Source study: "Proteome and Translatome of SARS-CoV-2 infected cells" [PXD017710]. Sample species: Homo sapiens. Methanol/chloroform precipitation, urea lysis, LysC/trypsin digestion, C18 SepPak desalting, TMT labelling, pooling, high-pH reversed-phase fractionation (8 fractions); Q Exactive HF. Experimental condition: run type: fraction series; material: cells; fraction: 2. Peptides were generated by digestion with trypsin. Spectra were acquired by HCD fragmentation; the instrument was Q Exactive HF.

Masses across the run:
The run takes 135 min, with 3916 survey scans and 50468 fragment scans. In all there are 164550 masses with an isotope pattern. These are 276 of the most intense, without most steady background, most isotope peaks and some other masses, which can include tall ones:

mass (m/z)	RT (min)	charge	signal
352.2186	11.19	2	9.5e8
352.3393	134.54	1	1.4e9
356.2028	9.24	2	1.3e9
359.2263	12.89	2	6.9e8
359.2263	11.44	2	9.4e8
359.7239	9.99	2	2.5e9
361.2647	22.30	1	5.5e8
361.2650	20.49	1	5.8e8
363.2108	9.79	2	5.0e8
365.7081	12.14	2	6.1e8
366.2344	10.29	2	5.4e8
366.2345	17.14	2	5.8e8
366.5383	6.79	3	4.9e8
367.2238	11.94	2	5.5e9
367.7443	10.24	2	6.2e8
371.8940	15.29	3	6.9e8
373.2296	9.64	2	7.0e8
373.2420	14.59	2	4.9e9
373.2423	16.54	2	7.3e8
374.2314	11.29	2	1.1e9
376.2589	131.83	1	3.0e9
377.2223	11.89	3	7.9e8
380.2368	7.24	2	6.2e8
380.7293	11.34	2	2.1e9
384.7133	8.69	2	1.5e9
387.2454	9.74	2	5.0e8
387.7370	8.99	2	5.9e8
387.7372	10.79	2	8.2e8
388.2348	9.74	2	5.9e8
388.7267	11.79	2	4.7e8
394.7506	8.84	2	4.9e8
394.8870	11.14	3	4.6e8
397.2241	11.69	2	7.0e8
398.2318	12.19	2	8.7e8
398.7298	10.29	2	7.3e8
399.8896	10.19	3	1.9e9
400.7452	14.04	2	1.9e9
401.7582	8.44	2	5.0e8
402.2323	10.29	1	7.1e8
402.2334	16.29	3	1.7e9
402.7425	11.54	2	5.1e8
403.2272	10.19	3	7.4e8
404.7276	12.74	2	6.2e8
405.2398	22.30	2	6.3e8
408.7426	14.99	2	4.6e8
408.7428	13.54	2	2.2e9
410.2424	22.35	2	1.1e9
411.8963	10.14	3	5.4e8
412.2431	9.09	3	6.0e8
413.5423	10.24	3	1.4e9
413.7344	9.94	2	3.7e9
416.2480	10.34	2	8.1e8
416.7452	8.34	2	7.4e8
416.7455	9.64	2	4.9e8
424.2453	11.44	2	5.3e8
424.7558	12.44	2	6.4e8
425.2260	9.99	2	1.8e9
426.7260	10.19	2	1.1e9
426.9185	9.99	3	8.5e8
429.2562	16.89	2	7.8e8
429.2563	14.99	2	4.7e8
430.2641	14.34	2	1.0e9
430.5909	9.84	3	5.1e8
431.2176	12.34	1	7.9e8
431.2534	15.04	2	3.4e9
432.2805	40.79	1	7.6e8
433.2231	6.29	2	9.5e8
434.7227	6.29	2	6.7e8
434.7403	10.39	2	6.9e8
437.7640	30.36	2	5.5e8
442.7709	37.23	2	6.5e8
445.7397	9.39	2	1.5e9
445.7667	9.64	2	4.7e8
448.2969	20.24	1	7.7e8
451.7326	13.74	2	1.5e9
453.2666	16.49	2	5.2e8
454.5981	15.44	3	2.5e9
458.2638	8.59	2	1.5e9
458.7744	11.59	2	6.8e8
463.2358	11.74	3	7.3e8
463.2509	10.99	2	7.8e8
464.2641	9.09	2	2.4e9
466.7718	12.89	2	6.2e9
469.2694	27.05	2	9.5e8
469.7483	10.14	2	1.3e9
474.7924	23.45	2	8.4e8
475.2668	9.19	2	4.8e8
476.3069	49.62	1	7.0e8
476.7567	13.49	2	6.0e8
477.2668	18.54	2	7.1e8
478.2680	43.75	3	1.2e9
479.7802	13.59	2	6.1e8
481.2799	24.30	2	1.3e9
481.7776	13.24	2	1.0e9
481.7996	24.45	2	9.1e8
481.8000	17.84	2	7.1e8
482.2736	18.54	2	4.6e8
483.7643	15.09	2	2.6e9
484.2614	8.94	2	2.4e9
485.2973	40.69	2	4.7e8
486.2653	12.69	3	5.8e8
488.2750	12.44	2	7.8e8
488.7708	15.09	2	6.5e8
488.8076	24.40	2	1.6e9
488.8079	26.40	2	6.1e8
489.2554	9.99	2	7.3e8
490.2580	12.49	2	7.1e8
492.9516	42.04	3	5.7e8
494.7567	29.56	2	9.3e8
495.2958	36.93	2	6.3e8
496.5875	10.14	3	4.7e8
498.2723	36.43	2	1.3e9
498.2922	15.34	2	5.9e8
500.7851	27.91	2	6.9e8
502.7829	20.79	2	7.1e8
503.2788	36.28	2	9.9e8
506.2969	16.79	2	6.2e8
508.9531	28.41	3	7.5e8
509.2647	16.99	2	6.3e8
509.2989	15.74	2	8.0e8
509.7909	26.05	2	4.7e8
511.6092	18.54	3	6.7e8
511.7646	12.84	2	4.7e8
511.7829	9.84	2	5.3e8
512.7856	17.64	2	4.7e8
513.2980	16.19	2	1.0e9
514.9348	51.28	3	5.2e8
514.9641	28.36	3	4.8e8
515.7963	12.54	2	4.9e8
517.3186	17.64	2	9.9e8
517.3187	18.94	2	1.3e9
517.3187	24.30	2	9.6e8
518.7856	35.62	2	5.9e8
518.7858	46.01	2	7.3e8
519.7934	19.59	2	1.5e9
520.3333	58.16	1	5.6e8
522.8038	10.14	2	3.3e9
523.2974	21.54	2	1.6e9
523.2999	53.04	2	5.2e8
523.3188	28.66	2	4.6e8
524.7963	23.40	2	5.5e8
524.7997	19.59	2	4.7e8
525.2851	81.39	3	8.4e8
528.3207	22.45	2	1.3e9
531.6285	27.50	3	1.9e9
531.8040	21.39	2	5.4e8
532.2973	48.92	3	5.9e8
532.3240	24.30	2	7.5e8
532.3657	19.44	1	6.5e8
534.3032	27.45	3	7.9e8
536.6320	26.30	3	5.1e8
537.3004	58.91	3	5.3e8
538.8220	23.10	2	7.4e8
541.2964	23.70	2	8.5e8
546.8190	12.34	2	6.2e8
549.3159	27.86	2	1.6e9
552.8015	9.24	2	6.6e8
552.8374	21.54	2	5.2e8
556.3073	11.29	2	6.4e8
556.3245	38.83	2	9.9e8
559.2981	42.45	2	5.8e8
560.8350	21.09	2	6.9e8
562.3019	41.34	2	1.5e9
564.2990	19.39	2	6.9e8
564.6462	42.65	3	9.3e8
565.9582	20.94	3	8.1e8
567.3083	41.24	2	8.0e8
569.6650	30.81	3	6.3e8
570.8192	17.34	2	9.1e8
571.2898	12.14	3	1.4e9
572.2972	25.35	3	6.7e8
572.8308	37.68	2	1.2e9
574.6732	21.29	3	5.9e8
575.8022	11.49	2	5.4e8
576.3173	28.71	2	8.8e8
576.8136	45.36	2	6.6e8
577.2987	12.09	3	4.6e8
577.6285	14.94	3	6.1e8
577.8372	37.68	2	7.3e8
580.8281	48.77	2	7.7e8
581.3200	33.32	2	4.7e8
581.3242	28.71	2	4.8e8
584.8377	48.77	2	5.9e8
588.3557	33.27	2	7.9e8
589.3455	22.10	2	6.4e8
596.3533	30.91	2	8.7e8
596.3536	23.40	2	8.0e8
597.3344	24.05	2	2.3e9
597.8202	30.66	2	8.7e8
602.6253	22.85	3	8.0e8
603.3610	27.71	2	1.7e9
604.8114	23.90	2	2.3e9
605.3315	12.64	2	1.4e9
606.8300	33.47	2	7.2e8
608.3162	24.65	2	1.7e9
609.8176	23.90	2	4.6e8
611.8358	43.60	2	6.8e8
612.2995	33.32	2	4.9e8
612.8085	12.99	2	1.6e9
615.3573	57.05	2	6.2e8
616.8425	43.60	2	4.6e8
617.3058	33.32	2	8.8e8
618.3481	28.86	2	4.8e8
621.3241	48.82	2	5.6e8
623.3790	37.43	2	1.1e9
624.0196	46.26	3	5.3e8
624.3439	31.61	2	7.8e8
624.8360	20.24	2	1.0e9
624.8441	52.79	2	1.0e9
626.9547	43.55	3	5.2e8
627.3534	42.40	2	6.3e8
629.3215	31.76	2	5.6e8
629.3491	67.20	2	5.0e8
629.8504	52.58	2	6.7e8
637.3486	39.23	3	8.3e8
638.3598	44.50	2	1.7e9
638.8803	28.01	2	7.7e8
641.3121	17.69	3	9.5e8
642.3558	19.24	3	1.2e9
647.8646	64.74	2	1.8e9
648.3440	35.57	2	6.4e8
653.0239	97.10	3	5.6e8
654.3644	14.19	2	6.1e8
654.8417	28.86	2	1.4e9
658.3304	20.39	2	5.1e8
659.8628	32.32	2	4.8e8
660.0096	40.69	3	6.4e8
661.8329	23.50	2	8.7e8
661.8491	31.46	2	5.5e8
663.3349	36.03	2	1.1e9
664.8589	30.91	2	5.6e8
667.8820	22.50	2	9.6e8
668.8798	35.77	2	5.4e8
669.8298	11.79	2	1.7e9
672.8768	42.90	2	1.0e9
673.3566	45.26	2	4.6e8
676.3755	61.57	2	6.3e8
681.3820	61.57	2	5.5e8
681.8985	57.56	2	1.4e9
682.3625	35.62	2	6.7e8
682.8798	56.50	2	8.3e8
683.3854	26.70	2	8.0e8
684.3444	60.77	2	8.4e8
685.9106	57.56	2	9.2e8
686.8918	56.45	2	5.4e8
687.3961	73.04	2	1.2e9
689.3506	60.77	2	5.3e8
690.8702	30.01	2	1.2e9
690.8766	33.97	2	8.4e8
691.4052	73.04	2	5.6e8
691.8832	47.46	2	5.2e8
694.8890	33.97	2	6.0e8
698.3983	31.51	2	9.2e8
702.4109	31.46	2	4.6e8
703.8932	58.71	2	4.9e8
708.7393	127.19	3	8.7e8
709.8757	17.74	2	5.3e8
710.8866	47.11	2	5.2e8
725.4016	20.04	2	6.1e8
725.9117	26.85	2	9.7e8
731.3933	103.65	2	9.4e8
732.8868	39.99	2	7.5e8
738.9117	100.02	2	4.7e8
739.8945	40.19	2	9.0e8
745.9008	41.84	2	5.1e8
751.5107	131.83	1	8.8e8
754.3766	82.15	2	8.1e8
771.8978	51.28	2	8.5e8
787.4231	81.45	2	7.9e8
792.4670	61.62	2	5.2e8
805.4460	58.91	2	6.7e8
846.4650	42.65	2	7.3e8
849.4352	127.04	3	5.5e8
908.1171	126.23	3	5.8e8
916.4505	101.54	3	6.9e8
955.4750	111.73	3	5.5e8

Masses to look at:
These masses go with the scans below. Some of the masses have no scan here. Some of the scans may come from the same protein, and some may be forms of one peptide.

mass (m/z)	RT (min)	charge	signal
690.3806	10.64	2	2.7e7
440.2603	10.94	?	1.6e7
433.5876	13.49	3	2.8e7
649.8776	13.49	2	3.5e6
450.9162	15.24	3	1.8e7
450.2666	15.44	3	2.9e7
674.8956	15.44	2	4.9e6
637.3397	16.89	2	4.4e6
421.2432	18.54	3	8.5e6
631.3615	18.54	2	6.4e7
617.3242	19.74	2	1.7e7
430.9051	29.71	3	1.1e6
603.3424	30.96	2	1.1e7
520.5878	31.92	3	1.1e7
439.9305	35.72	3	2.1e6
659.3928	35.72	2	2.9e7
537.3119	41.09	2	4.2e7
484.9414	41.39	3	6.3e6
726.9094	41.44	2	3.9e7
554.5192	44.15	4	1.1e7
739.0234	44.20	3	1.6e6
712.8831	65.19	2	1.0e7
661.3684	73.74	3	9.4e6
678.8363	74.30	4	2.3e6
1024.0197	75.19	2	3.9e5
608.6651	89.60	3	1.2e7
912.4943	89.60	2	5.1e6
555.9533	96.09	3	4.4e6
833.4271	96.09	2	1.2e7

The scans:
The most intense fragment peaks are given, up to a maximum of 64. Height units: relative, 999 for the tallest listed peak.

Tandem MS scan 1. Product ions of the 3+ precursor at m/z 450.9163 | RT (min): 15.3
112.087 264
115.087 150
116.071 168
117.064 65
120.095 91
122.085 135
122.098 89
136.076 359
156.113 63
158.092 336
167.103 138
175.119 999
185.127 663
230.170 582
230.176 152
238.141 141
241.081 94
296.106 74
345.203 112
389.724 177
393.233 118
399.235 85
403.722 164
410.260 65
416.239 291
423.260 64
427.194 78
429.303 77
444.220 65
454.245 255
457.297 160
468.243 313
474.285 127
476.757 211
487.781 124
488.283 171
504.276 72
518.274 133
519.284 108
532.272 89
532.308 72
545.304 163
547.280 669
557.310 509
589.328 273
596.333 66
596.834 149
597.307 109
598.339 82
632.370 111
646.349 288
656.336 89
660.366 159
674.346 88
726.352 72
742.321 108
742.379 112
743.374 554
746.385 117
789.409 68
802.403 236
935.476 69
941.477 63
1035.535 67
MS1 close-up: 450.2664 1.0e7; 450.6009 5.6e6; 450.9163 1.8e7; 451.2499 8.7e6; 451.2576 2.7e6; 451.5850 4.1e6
Interpreted peaks:
  175.119 y1
  230.170 tag ion
  136.076 immonium Y
  158.092 y1-NH3
  468.243 b6^2
  589.328 b3-NH3
  112.087 immonium R-NH3
  802.403 y7
  403.722 b5^2
  545.304 y4
  660.366 b4-NH3
  393.233 b1
  532.272 b7^2
  656.336 y5-H2O
  674.346 y5
  399.235 y3-NH3
  532.308 b2-NH3
  935.476 b6
  789.409 b5-NH3
  941.477 y8-NH3
Leading candidate: [TMT6plex]-YRGAEEQLR 0.99
Source protein: Periplakin (PPL, O60437)

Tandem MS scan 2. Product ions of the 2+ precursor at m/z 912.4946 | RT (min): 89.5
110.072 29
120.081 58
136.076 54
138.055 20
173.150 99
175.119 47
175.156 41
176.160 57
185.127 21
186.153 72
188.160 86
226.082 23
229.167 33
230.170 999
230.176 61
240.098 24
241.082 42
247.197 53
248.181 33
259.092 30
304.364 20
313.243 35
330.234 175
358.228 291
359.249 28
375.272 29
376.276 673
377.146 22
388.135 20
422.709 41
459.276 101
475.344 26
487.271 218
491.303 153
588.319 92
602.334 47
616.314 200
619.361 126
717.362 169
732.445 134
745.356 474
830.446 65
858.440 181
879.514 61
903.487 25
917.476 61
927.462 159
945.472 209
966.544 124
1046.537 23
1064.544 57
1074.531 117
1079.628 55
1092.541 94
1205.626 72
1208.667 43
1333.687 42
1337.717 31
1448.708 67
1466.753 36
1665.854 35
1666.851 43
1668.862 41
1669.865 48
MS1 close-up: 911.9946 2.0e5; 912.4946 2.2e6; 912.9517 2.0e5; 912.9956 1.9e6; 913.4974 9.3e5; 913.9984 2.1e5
Interpreted peaks:
  230.170 tag ion
  376.276 y1
  745.356 b4
  358.228 b1
  487.271 b2
  945.472 b6
  616.314 b3
  858.440 b5
  330.234 a1
  717.362 a4
  927.462 b6-H2O
  491.303 y2
  732.445 y4
  619.361 y3
  966.544 y6
  1074.531 b7-H2O
  459.276 a2
  1092.541 b7
  588.319 a3
  1205.626 b8
  1448.708 b10
  830.446 a5
  917.476 a6
  879.514 y5
  120.081 immonium F
  1064.544 a7
  1079.628 y7
  602.334 y3-NH3
  1208.667 y8
  1333.687 b9
  241.082 int. EE-H2O
  1466.753 y10
  1337.717 y9
  259.092 int. EE
  359.249 y1-NH3
  903.487 precursor-H2O^2
  388.135 int. EEE
Leading candidate: [TMT6plex]-QEEELSFLQDK[TMT6plex] 0.99
Source protein: Periplakin (PPL, O60437)

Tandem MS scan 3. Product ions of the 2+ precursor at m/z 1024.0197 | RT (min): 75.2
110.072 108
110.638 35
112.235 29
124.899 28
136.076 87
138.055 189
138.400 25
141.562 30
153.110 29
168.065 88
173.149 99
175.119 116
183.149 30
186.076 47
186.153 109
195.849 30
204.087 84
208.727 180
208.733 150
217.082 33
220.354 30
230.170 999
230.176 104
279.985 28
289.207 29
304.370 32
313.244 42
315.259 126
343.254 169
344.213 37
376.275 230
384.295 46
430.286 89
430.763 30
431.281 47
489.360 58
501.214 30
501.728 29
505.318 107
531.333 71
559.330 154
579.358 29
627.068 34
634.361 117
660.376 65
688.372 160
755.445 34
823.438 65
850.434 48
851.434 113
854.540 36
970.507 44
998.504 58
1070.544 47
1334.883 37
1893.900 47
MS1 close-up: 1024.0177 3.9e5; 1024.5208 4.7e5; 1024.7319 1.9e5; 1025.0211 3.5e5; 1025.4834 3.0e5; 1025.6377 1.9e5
Interpreted peaks:
  230.170 tag ion
  376.275 y1
  343.254 b1
  688.372 b4
  559.330 b3
  315.259 a1
  634.361 y3
  851.434 b5
  505.318 y2
  430.286 b2
  136.076 immonium Y
  531.333 a3
  660.376 a4
  823.438 a5
  998.504 b6
  850.434 y5
  970.507 a6
Leading candidate: [TMT6plex]-ISEEYFAQTDEEK[TMT6plex] 0.99
Source protein: High affinity cAMP-specific and IBMX-insensitive 3',5'-cyclic phosphodiesterase 8B (PDE8B, O95263)

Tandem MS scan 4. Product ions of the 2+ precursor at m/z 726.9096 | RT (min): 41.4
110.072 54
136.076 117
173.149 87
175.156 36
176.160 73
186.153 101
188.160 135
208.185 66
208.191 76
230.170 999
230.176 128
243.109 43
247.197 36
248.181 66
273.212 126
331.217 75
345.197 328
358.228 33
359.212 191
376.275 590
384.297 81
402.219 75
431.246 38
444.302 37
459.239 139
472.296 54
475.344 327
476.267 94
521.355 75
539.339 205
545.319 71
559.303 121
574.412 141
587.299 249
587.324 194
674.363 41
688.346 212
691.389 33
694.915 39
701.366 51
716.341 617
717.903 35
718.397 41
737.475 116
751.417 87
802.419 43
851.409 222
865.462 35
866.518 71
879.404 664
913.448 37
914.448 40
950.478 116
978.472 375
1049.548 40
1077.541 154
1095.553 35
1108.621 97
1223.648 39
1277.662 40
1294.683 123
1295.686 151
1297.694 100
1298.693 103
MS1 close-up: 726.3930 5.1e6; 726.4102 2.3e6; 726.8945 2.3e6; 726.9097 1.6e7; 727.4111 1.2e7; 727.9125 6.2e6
Interpreted peaks:
  230.170 tag ion
  879.404 b6
  716.341 b5
  376.275 y1
  978.472 b7
  345.197 b1
  475.344 y2
  587.299 b4
  851.409 a6
  688.346 a5
  1077.541 b8
  574.412 y3
  459.239 b3
  559.303 a4
  136.076 immonium Y
  950.478 a7
  737.475 y4
  1108.621 y8
  402.219 b2
  866.518 y5
  243.109 int. GGQ
  718.397 precursor-NH3^2
  1049.548 a8
  431.246 a3
  717.903 precursor-H2O^2
Leading candidate: [TMT6plex]-DGGQEYVVK[TMT6plex] 0.99
Source protein: Periplakin (PPL, O60437)

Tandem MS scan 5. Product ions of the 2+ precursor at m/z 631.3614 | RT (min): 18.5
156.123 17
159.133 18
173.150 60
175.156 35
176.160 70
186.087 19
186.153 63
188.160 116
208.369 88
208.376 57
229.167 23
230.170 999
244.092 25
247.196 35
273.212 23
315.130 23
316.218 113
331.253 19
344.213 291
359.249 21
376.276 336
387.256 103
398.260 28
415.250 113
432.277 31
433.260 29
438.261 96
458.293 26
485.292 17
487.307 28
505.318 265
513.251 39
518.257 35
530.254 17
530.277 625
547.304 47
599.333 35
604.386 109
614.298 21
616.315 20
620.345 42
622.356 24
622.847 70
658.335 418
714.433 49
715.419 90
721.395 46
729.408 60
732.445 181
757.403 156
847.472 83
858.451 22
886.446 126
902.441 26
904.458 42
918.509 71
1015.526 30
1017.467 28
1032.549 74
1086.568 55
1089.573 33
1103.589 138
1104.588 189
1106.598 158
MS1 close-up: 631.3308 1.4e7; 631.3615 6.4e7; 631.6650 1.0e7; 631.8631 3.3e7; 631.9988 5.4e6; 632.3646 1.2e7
Interpreted peaks:
  230.170 tag ion
  530.277 b3
  658.335 b4
  376.276 y1
  344.213 b1
  505.318 y2
  732.445 y4
  757.403 b5
  886.446 b6
  415.250 b2
  316.218 a1
  604.386 y3
  387.256 a2
  715.419 y4-NH3
  847.472 y5
  918.509 y6
  622.847 precursor-NH3^2
  729.408 a5
  714.433 y4-H2O
  513.251 b3-NH3
  487.307 y2-H2O
  244.092 int. DQ
  622.356 precursor-H2O^2
  315.130 int. ADQ
  858.451 a6
  359.249 y1-NH3
Leading candidate: [TMT6plex]-NADQVEK[TMT6plex] 0.99
Source protein: Periplakin (PPL, O60437)

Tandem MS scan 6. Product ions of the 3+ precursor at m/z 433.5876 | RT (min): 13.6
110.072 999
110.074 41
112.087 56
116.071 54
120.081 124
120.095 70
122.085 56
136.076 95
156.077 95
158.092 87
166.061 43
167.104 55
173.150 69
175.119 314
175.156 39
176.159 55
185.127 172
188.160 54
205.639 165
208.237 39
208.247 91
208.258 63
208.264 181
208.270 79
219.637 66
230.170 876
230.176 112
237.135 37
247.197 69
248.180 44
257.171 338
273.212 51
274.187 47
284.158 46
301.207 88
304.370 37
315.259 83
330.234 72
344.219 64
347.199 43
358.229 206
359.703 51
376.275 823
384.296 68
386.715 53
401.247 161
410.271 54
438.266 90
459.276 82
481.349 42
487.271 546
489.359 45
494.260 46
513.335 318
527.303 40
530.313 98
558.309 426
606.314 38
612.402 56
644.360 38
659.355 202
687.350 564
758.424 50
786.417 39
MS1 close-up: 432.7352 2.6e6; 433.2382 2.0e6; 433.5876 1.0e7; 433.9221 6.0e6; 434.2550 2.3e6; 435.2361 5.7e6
Interpreted peaks:
  110.072 immonium H
  230.170 tag ion
  376.275 y1
  687.350 b4
  487.271 b2
  558.309 b3
  257.171 y2^2
  513.335 y2
  358.229 b1
  659.355 a4
  530.313 a3
  459.276 a2
  330.234 a1
  612.402 y3
  758.424 a5
  786.417 b5
  237.135 int. VH
Leading candidate: [TMT6plex]-QEAEVHK[TMT6plex] 0.99
Source protein: Periplakin (PPL, O60437)

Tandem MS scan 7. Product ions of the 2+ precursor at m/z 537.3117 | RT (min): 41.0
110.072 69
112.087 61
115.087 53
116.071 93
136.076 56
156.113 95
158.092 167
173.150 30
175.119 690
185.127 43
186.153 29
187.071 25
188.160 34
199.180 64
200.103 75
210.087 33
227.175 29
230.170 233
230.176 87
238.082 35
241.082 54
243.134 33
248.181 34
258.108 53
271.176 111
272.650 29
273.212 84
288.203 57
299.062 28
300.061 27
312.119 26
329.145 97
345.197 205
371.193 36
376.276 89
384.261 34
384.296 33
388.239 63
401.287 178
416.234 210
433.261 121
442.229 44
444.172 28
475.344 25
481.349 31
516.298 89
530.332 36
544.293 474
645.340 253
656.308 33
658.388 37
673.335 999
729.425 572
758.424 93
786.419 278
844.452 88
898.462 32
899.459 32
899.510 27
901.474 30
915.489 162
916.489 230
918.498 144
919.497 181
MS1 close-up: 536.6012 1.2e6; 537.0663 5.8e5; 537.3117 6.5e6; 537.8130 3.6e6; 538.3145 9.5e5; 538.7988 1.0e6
Interpreted peaks:
  673.335 b4
  175.119 y1
  729.425 y6
  544.293 b3
  786.419 b5
  645.340 a4
  230.170 tag ion
  416.234 b2
  345.197 b1
  401.287 y3
  158.092 y1-NH3
  271.176 y2-NH3
  329.145 int. AQE
  758.424 a5
  516.298 a3
  200.103 int. AQ
  199.180 int. LL-CO
  388.239 a2
  112.087 immonium R-NH3
  288.203 y2
  258.108 int. QE
  442.229 int. AQEL
  658.388 y5
  530.332 y4
  371.193 int. QEL
  384.261 y3-NH3
  656.308 b4-NH3
  243.134 int. EL
  227.175 int. LL
  899.510 b6
Leading candidate: [TMT6plex]-DAQELLR 0.70; or [TMT6plex]-DAQEIIR 0.25
The I/L forms fit the peaks equally well.
Source protein: Periplakin (PPL, O60437) (or a close relative)

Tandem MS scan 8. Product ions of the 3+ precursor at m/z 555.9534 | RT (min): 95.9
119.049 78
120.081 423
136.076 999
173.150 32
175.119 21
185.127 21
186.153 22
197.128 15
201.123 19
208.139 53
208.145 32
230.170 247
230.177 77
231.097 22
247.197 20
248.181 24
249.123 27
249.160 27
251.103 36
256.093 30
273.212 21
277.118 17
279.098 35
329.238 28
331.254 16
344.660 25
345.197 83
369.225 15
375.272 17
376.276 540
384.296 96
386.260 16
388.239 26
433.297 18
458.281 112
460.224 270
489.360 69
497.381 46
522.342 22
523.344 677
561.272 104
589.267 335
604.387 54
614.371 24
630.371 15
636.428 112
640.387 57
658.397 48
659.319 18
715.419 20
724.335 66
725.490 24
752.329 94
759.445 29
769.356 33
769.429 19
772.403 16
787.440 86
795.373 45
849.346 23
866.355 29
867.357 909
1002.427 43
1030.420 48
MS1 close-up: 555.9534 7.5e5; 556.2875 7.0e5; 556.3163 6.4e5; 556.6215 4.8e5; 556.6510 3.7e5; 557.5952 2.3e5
Interpreted peaks:
  136.076 immonium Y
  867.357 b5
  523.344 y2
  376.276 y1
  120.081 immonium F
  589.267 b3
  460.224 b2
  230.170 tag ion
  636.428 y3
  561.272 a3
  752.329 b4
  345.197 b1
  724.335 a4
  1030.420 b6
  1002.427 a6
  251.103 int. YD-CO
  279.098 int. YD
  849.346 b5-H2O
Leading candidate: [TMT6plex]-DDEYDYLFK[TMT6plex] 0.99
Source protein: Ras-related protein Rab-11B (RAB11B, Q15907) (or a close relative)

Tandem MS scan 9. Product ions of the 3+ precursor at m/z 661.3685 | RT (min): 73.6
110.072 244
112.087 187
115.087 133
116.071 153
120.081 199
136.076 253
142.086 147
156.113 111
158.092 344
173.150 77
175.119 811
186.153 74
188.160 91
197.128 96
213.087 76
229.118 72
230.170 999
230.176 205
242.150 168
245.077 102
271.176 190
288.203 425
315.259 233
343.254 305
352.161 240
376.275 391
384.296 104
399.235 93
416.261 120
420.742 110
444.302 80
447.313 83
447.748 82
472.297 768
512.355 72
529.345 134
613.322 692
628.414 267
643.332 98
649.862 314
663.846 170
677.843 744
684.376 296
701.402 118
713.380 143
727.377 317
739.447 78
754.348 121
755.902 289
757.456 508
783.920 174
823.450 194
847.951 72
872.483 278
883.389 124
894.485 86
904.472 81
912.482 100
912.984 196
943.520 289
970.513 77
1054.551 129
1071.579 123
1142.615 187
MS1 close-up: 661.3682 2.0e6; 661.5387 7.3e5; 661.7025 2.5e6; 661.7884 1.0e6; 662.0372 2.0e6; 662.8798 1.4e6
Interpreted peaks:
  230.170 tag ion
  175.119 y1
  472.297 b2
  677.843 b10^2
  613.322 b9^2
  757.456 y6
  288.203 y2
  158.092 y1-NH3
  727.377 b11^2
  649.862 y11^2
  343.254 b1
  684.376 b4
  943.520 y8
  755.902 y13^2
  872.483 y7
  628.414 y5
  315.259 a1
  823.450 b5-NH3
  271.176 y2-NH3
  112.087 immonium R-NH3
  1142.615 y10
  783.920 b12^2
  242.150 int. LQ
  529.345 y4
  1054.551 y9-NH3
  1071.579 y9
  416.261 y3
  420.742 b5^2
  245.077 int. DE
  399.235 y3-NH3
  894.485 b6-NH3
  447.748 b6-NH3^2
  444.302 a2
  739.447 y6-H2O
  213.087 int. PD
  229.118 int. EV
  847.951 b13^2
Leading candidate: [TMT6plex]-IEPDRAQADEVLQLR 0.99
Source protein: Periplakin (PPL, O60437)

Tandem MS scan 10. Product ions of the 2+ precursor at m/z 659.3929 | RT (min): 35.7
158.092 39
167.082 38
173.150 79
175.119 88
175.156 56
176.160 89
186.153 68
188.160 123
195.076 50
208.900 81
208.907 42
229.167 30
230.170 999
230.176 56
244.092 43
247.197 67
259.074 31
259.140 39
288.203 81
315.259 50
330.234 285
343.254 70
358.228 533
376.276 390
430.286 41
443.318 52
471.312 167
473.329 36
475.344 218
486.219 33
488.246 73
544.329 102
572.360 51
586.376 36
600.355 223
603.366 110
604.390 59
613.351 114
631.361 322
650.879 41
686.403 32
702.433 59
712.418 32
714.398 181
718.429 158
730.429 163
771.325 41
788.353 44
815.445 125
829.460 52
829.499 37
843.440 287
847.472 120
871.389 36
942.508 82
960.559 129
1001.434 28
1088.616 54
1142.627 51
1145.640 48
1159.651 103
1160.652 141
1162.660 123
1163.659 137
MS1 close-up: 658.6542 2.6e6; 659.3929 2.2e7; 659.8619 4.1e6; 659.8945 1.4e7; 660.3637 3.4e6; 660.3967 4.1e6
Interpreted peaks:
  230.170 tag ion
  358.228 b1
  376.276 y1
  843.440 b5
  330.234 a1
  600.355 b3
  475.344 y2
  714.398 b4
  471.312 b2
  718.429 y4
  960.559 y6
  815.445 a5
  847.472 y5
  942.508 b6
  604.390 y3
  443.318 a2
  829.460 y5-H2O
  572.360 a3
  244.092 int. EN
  650.879 precursor-NH3^2
  586.376 y3-H2O
  486.219 int. LENE
  686.403 a4
Leading candidate: [TMT6plex]-QLENEVK[TMT6plex] 0.99
Source protein: Periplakin (PPL, O60437)

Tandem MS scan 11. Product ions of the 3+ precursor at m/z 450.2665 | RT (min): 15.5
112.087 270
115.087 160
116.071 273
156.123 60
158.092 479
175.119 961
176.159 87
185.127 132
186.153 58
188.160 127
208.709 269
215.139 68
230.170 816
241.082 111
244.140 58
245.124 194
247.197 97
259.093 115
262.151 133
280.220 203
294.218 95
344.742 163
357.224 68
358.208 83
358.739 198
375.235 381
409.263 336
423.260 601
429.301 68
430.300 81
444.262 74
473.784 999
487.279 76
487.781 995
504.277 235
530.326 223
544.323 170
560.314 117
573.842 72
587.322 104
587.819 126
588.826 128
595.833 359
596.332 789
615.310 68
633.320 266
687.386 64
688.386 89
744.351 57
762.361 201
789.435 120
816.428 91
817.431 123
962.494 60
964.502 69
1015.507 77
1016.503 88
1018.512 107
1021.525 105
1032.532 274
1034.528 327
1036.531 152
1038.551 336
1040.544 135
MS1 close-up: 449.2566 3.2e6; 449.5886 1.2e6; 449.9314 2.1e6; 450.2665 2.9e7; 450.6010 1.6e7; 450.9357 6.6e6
Interpreted peaks:
  487.781 b4^2
  175.119 y1
  230.170 tag ion
  423.260 b3^2
  158.092 y1-NH3
  375.235 y3
  112.087 immonium R-NH3
  633.320 y5
  504.277 y4
  762.361 y6
  358.739 b2^2
  245.124 y2-NH3
  544.323 b5^2
  262.151 y2
  294.218 b1^2
  358.208 y3-NH3
  444.262 precursor-H2O^3
  615.310 y5-H2O
  357.224 y3-H2O
  244.140 y2-H2O
  744.351 y6-H2O
Leading candidate: [TMT6plex]-K[TMT6plex]EEELSR 0.99
Source protein: Periplakin (PPL, O60437) (or a close relative)

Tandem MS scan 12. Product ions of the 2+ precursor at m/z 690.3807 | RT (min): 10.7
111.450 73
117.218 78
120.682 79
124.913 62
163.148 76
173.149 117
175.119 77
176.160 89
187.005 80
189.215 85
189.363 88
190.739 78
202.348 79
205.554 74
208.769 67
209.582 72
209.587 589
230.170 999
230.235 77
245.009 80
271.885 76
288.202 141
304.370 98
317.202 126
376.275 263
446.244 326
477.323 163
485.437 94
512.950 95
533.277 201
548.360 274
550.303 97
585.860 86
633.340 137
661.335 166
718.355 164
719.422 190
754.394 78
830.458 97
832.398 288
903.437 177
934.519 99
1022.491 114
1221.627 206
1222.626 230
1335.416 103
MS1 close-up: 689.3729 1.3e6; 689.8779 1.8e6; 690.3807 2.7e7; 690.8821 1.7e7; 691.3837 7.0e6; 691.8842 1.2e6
Interpreted peaks:
  230.170 tag ion
  446.244 b2
  832.398 b6
  548.360 y3
  376.275 y1
  533.277 b3
  719.422 y5
  903.437 b7
  661.335 b4
  718.355 b5
  477.323 y2
  633.340 a4
  317.202 b1
  934.519 y7
  830.458 y6-NH3
Leading candidate: [TMT6plex]-SESQGNATK[TMT6plex] 0.99
Source protein: Sister chromatid cohesion protein PDS5 homolog A (PDS5A, Q29RF7)

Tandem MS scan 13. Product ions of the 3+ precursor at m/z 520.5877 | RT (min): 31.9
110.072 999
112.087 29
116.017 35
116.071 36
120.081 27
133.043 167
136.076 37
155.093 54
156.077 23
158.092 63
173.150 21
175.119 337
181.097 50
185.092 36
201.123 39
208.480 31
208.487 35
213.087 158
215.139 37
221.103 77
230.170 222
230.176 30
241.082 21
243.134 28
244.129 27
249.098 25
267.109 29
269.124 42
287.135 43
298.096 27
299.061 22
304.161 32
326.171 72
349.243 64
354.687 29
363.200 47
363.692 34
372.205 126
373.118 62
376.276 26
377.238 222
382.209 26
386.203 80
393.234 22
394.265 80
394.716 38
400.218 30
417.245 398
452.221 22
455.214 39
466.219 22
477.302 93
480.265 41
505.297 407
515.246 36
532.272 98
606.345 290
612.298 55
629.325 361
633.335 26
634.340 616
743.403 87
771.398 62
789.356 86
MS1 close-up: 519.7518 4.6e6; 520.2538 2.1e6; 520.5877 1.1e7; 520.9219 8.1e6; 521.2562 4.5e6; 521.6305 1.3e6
Interpreted peaks:
  110.072 immonium H
  634.340 b3
  505.297 b2
  417.245 y3
  629.325 y5
  175.119 y1
  606.345 a3
  377.238 b1
  230.170 tag ion
  133.043 immonium C(cam)
  213.087 int. PD
  532.272 y4
  477.302 a2
  743.403 a4
  789.356 y6
  386.203 b4^2
  326.171 int. PDL
  349.243 a1
  158.092 y1-NH3
  373.118 int. C[Carbamidomethyl]PD
  771.398 b4
  612.298 y5-NH3
  287.135 y2-NH3
  455.214 int. PDLE
  215.139 int. LE-CO
  515.246 y4-NH3
  185.092 int. PD-CO
  304.161 y2
  400.218 y3-NH3
  267.109 int. EH
  112.087 immonium R-NH3
  243.134 int. LE
  298.096 int. HC[Carbamidomethyl]
  120.081 immonium F
  249.098 int. EH-H2O
  466.219 b5^2
Leading candidate: [TMT6plex]-FQEHC[Carbamidomethyl]PDLER 0.99
Source protein: Periplakin (PPL, O60437)

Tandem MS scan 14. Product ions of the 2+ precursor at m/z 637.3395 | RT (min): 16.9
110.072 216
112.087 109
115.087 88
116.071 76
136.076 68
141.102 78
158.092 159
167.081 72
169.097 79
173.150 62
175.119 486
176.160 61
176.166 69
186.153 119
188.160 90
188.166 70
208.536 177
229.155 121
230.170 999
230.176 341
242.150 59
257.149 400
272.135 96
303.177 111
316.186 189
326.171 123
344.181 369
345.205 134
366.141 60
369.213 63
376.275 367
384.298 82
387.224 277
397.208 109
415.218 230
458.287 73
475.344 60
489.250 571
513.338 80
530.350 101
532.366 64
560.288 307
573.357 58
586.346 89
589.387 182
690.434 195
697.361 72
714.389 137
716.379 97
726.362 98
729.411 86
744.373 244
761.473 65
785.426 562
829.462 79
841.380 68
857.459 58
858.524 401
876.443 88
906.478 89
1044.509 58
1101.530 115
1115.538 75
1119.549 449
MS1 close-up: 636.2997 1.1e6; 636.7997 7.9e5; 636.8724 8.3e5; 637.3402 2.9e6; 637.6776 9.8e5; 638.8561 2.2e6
Interpreted peaks:
  230.170 tag ion
  489.250 b3
  785.426 y7
  175.119 y1
  560.288 b4
  744.373 b6
  158.092 y1-NH3
  714.389 y6
  112.087 immonium R-NH3
  726.362 b6-H2O
  716.379 a6
  272.135 y2-NH3
  829.462 a7
  697.361 y6-NH3
  369.213 int. APSL
  857.459 b7
Leading candidate: [TMT6plex]-GSDAPSLQNR 0.99
Source protein: High affinity cAMP-specific and IBMX-insensitive 3',5'-cyclic phosphodiesterase 8B (PDE8B, O95263)

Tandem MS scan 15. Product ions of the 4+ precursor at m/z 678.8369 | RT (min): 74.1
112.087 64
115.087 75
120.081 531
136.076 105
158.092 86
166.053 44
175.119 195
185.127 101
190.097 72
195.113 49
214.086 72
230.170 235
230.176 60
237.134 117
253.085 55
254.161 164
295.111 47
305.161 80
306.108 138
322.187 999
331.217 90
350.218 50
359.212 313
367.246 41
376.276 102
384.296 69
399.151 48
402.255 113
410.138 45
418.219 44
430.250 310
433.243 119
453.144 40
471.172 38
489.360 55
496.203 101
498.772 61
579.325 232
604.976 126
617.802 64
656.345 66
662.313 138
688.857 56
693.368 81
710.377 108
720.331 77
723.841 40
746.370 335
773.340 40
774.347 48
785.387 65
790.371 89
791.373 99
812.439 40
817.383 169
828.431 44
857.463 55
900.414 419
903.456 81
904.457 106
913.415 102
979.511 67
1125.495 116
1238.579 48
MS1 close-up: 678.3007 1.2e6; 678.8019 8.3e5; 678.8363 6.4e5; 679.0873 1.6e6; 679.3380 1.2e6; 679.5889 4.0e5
Interpreted peaks:
  322.187 y2
  120.081 immonium F
  900.414 b6
  359.212 b1
  430.250 b2
  230.170 tag ion
  579.325 int. PRLPD
  175.119 y1
  817.383 y7
  254.161 int. PR
  604.976 y15^3
  402.255 a2
  496.203 int. PPGED
  331.217 a1
  158.092 y1-NH3
  693.368 int. PRLPDN
  305.161 y2-NH3
  720.331 y6
  656.345 b4
  785.387 b5
  112.087 immonium R-NH3
  617.802 y10^2
  195.113 int. PP
  399.151 int. PGED
  418.219 int. NFR
  367.246 int. PRL
  723.841 y12^2
  471.172 int. PEED
Leading candidate: [TMT6plex]-EAPEEDPRLPDNFRPPGEDFR 0.99
Source protein: RNA-binding protein 12B (RBM12B, Q8IXT5)

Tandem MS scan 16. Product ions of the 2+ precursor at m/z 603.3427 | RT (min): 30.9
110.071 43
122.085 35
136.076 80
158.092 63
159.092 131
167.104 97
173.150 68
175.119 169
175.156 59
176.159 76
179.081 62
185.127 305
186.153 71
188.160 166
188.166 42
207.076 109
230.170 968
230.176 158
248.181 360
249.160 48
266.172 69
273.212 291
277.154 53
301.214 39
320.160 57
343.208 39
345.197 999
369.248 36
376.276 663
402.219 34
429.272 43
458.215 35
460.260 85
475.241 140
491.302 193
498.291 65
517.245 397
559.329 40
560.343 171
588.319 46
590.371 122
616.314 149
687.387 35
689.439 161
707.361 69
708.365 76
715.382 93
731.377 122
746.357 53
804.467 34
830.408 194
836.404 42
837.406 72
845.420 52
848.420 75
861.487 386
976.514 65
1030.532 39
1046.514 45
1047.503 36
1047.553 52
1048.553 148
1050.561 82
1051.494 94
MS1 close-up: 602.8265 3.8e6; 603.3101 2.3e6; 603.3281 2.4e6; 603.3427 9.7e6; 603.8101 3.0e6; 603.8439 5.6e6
Interpreted peaks: no ion series assigned
Leading candidate: unidentified

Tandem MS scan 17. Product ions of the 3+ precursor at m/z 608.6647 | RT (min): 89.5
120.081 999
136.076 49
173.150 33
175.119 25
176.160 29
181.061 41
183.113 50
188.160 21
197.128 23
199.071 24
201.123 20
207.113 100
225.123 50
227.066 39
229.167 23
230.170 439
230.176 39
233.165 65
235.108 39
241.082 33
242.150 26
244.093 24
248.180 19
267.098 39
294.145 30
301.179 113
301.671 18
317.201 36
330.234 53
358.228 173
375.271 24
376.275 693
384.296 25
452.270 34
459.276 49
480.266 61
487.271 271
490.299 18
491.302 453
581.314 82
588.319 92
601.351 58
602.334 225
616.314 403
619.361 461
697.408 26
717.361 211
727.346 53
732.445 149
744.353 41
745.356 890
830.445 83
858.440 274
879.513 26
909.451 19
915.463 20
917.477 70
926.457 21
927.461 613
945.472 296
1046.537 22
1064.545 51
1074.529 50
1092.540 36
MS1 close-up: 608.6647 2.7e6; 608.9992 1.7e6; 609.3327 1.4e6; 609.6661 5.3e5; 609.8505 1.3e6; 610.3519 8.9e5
The same neutral mass as scan 2, in a different charge state and at about the same time. Recurring here: scan 2's b5, b6, b7, y1, y2, y3, y4 and y5.
Interpreted peaks:
  120.081 immonium F
  745.356 b4
  376.275 y1
  927.461 b6-H2O
  619.361 y3
  491.302 y2
  230.170 tag ion
  616.314 b3
  945.472 b6
  858.440 b5
  487.271 b2
  602.334 y3-NH3
  717.361 a4
  358.228 b1
  732.445 y4
  301.179 y3-H2O^2
  207.113 int. SF-CO
  588.319 a3
  830.445 a5
  917.477 a6
  601.351 y3-H2O
  727.346 b4-H2O
  330.234 a1
  1064.545 a7
  183.113 int. LS-H2O
  1074.529 b7-H2O
  459.276 a2
  235.108 int. SF
  1092.540 b7
  242.150 int. LQ
  879.513 y5
  244.093 int. QD
  201.123 int. LS
  301.671 y3-NH3^2
Leading candidate: [TMT6plex]-QEEELSFLQDK[TMT6plex] 0.99
Source protein: Periplakin (PPL, O60437)

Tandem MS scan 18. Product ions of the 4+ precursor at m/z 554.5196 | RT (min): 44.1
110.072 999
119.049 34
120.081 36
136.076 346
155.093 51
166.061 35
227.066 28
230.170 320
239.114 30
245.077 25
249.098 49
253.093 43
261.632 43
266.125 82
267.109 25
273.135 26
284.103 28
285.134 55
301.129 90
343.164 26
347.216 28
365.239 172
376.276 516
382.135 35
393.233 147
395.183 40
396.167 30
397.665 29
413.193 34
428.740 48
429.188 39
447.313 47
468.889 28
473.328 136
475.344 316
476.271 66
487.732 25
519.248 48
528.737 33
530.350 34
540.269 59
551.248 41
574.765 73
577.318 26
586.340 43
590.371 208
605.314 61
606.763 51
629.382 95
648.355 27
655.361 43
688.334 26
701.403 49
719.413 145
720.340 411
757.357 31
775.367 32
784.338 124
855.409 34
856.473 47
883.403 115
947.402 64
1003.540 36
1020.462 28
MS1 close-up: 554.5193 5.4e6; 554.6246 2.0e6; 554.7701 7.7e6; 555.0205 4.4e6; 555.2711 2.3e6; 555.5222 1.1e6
Interpreted peaks:
  110.072 immonium H
  376.276 y1
  720.340 b4-CH4SO
  136.076 immonium Y
  230.170 tag ion
  475.344 y2
  590.371 y3
  365.239 a1
  393.233 b1
  719.413 y4
  784.338 b4
  883.403 b5-CH4SO
  301.129 int. YH
  266.125 int. HQ
  476.271 b2-CH4SO
  947.402 b5
  605.314 b3-CH4SO
  540.269 b2
  285.134 int. FH
  606.763 b7^2
  249.098 int. HE-H2O
  701.403 y4-H2O
  428.740 y5^2
  856.473 y5
  429.188 int. YHQ
  120.081 immonium F
  1003.540 y6
  382.135 int. HED
  413.193 int. HQF
  239.114 int. HE-CO
  1020.462 b6-CH4SO
  227.066 int. ED-H2O
  273.135 int. YH-CO
  267.109 int. HE
  245.077 int. ED
Leading candidate: [TMT6plex]-YM[Oxidation]EDYHQFHEDVK[TMT6plex] 0.99
Source protein: Periplakin (PPL, O60437)

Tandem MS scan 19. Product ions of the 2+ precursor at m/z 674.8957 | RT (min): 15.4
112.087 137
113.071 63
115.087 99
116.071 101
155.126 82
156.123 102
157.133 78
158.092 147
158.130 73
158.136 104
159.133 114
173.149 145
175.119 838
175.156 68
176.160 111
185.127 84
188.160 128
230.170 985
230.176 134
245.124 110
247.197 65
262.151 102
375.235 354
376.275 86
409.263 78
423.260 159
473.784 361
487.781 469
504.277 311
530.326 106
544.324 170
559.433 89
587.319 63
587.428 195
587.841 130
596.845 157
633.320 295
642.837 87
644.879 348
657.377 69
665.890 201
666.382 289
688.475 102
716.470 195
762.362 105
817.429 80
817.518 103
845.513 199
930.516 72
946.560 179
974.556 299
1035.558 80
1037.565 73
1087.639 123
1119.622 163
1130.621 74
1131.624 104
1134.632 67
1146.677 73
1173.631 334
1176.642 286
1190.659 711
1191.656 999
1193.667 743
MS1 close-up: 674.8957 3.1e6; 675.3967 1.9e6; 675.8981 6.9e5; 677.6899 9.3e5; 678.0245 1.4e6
Same neutral mass as scan 11, in a different charge state and at about the same time. The peaks in common include scan 11's b4^2, b5^2, y1, y2, y3, y4, y5 and y6.
Interpreted peaks:
  230.170 tag ion
  175.119 y1
  487.781 b4^2
  375.235 y3
  504.277 y4
  974.556 b4
  633.320 y5
  666.382 precursor-NH3^2
  665.890 precursor-H2O^2
  845.513 b3
  716.470 b2
  587.428 b1
  946.560 a4
  544.324 b5^2
  158.092 y1-NH3
  112.087 immonium R-NH3
  587.841 b6^2
  1087.639 b5
  245.124 y2-NH3
  762.362 y6
  817.518 a3
  688.475 a2
  262.151 y2
  559.433 a1
Leading candidate: [TMT6plex]-K[TMT6plex]EEELSR 0.99
Source protein: Periplakin (PPL, O60437) (or a close relative)

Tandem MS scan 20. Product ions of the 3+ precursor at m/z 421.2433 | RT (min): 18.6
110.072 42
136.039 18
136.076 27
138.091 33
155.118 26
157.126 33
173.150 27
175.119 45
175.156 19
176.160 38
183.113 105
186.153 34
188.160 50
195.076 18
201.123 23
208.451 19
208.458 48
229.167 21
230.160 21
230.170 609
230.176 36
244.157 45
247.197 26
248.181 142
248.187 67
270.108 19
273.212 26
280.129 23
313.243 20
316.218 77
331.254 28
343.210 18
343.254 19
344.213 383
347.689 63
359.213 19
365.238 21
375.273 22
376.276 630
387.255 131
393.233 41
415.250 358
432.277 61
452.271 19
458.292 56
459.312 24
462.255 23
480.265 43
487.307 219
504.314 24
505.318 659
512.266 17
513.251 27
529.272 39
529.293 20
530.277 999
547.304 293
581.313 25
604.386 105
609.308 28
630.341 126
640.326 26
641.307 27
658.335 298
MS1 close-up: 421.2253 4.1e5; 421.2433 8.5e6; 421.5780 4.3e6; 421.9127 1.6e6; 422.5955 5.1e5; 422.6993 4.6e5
Same neutral mass as scan 5, at another charge and at about the same time. Recurring here: that scan's b1, b2, b3, b4, y1, y2 and y3.
Interpreted peaks:
  530.277 b3
  505.318 y2
  376.276 y1
  230.170 tag ion
  344.213 b1
  415.250 b2
  658.335 b4
  487.307 y2-H2O
  387.255 a2
  630.341 a4
  604.386 y3
  316.218 a1
  244.157 y2-H2O^2
  513.251 b3-NH3
  641.307 b4-NH3
  640.326 b4-H2O
  512.266 b3-H2O
Leading candidate: [TMT6plex]-NADQVEK[TMT6plex] 0.99
Source protein: Periplakin (PPL, O60437)

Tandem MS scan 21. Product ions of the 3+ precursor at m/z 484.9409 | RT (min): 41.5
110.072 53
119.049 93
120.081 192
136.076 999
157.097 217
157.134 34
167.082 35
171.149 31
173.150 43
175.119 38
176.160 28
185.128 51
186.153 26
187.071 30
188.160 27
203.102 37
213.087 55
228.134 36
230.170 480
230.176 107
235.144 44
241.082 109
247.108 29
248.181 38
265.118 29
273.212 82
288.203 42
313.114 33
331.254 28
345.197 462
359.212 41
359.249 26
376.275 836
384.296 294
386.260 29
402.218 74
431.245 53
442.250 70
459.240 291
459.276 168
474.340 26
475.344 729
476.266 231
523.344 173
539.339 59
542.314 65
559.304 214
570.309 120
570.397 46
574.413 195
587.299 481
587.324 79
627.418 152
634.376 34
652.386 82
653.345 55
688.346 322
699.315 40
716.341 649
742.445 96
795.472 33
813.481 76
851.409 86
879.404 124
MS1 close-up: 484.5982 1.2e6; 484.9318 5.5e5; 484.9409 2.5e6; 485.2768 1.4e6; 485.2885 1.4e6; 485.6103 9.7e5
Same neutral mass as scan 4, at another charge and at about the same time. The peaks in common include scan 4's b2, b3, b4, b5, b6, y1, y2 and y3.
Interpreted peaks:
  136.076 immonium Y
  376.275 y1
  475.344 y2
  716.341 b5
  587.299 b4
  230.170 tag ion
  345.197 b1
  688.346 a5
  459.240 b3
  559.304 a4
  574.413 y3
  879.404 b6
  851.409 a6
  402.218 b2
  431.245 a3
  699.315 b5-NH3
  359.249 y1-NH3
Leading candidate: [TMT6plex]-DGGQEYVVK[TMT6plex] 0.99
Source protein: Periplakin (PPL, O60437)

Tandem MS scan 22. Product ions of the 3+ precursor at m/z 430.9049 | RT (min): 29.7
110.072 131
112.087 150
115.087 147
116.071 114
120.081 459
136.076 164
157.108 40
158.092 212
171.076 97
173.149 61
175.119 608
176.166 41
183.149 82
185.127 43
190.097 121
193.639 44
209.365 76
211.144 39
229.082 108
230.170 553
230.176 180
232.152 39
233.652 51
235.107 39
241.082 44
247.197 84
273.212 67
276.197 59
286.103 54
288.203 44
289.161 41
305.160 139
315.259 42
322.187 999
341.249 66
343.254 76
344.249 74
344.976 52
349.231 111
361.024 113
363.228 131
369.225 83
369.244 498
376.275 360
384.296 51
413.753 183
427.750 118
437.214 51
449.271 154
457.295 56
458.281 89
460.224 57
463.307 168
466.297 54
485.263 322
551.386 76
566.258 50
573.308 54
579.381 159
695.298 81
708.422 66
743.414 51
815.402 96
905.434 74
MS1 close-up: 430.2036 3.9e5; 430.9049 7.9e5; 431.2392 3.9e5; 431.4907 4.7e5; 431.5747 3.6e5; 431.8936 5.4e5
Interpreted peaks:
  322.187 y2
  175.119 y1
  230.170 tag ion
  120.081 immonium F
  485.263 b6^2
  158.092 y1-NH3
  579.381 b3-NH3
  112.087 immonium R-NH3
  305.160 y2-NH3
  363.228 b4^2
  427.750 b5^2
  183.149 int. PL-CO
  695.298 y5
  905.434 y7
  708.422 b4-NH3
  466.297 b2-NH3
  437.214 y3
  233.652 b2-NH3^2
  566.258 y4
  193.639 b1^2
  157.108 y1-H2O
  211.144 int. PL
Leading candidate: [TMT6plex]-RPLEEDFR 0.99
Source protein: RNA-binding protein 12B (RBM12B, Q8IXT5)

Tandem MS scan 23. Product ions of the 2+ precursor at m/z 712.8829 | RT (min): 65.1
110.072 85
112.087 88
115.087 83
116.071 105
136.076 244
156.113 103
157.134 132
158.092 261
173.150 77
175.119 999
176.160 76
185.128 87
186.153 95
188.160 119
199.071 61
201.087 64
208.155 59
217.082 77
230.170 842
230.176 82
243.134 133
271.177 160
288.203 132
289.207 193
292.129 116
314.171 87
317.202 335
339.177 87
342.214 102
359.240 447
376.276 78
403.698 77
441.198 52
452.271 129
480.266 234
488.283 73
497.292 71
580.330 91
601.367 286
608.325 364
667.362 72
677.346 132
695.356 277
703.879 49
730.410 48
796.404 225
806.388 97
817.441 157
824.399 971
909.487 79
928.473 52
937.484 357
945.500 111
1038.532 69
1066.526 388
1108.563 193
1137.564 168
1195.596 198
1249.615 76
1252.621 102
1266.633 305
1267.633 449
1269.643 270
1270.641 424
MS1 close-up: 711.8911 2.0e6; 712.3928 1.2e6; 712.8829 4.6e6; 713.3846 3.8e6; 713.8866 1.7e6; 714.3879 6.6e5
Interpreted peaks:
  175.119 y1
  824.399 b5
  230.170 tag ion
  359.240 y3
  1066.526 b7
  608.325 b3
  937.484 b6
  317.202 b1
  601.367 y5
  695.356 b4
  158.092 y1-NH3
  136.076 immonium Y
  480.266 b2
  796.404 a5
  289.207 a1
  1108.563 y9
  1137.564 b8
  271.177 y2-NH3
  817.441 y7
  243.134 int. EL
  288.203 y2
  677.346 b4-H2O
  157.134 int. AL-CO
  452.271 a2
  292.129 int. YQ
  945.500 y8
  342.214 y3-NH3
  806.388 b5-H2O
  580.330 a3
  112.087 immonium R-NH3
  185.128 int. AL
  314.171 int. LEA
  909.487 a6
  217.082 int. SE
  488.283 y4
  667.362 a4
  1038.532 a7
  201.087 int. EA
  199.071 int. SE-H2O
  928.473 y8-NH3
  703.879 precursor-H2O^2
  730.410 y6
Leading candidate: [TMT6plex]-SYQSELEALR 0.99
Source protein: Periplakin (PPL, O60437)

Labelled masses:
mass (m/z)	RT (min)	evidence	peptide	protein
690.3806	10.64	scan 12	[TMT6plex]-SESQGNATK[TMT6plex]	PDS5A
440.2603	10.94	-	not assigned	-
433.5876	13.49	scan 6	[TMT6plex]-QEAEVHK[TMT6plex]	PPL
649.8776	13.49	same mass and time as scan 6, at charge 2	[TMT6plex]-QEAEVHK[TMT6plex]	PPL
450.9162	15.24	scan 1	[TMT6plex]-YRGAEEQLR	PPL
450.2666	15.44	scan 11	[TMT6plex]-K[TMT6plex]EEELSR	PPL (or a close relative)
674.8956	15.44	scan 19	[TMT6plex]-K[TMT6plex]EEELSR	PPL (or a close relative)
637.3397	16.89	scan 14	[TMT6plex]-GSDAPSLQNR	PDE8B
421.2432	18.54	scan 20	[TMT6plex]-NADQVEK[TMT6plex]	PPL
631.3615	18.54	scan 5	[TMT6plex]-NADQVEK[TMT6plex]	PPL
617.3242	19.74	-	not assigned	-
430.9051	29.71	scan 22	[TMT6plex]-RPLEEDFR	RBM12B
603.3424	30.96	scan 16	not assigned	-
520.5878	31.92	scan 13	[TMT6plex]-FQEHC[Carbamidomethyl]PDLER	PPL
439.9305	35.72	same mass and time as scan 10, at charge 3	[TMT6plex]-QLENEVK[TMT6plex]	PPL
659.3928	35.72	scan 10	[TMT6plex]-QLENEVK[TMT6plex]	PPL
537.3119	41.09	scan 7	[TMT6plex]-DAQELLR (I or L uncertain)	PPL (or a close relative)
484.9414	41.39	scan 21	[TMT6plex]-DGGQEYVVK[TMT6plex]	PPL
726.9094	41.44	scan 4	[TMT6plex]-DGGQEYVVK[TMT6plex]	PPL
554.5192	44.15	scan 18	[TMT6plex]-YM[Oxidation]EDYHQFHEDVK[TMT6plex]	PPL
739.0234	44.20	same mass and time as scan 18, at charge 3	[TMT6plex]-YM[Oxidation]EDYHQFHEDVK[TMT6plex]	PPL
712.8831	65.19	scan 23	[TMT6plex]-SYQSELEALR	PPL
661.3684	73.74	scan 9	[TMT6plex]-IEPDRAQADEVLQLR	PPL
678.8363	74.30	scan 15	[TMT6plex]-EAPEEDPRLPDNFRPPGEDFR	RBM12B
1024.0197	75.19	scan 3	[TMT6plex]-ISEEYFAQTDEEK[TMT6plex]	PDE8B
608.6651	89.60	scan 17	[TMT6plex]-QEEELSFLQDK[TMT6plex]	PPL
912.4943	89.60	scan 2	[TMT6plex]-QEEELSFLQDK[TMT6plex]	PPL
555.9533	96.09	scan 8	[TMT6plex]-DDEYDYLFK[TMT6plex]	RAB11B (or a close relative)
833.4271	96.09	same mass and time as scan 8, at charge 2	[TMT6plex]-DDEYDYLFK[TMT6plex]	RAB11B (or a close relative)

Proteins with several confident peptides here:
- Scans 1, 2, 4, 5, 6, 7, 9, 10, 11, 13, 17, 18, 19, 20, 21 and 23: 12 peptides of Periplakin (PPL, O60437). These scans cover residues 37-43, 318-337, 690-706, 908-914, 987-995, 1000-1014, 1087-1097, 1202-1220 and 1339-1345 of its 1756 residues. 2 of the peptides could also come from a close relative.
- Scans 3 and 14: 2 peptides of High affinity cAMP-specific and IBMX-insensitive 3',5'-cyclic phosphodiesterase 8B (PDE8B, O95263). These scans cover residues 427-436 and 799-811 of its 885 residues.
- Scans 15 and 22: 2 peptides of RNA-binding protein 12B (RBM12B, Q8IXT5). These scans cover residues 629-636 and 853-873 of its 1001 residues.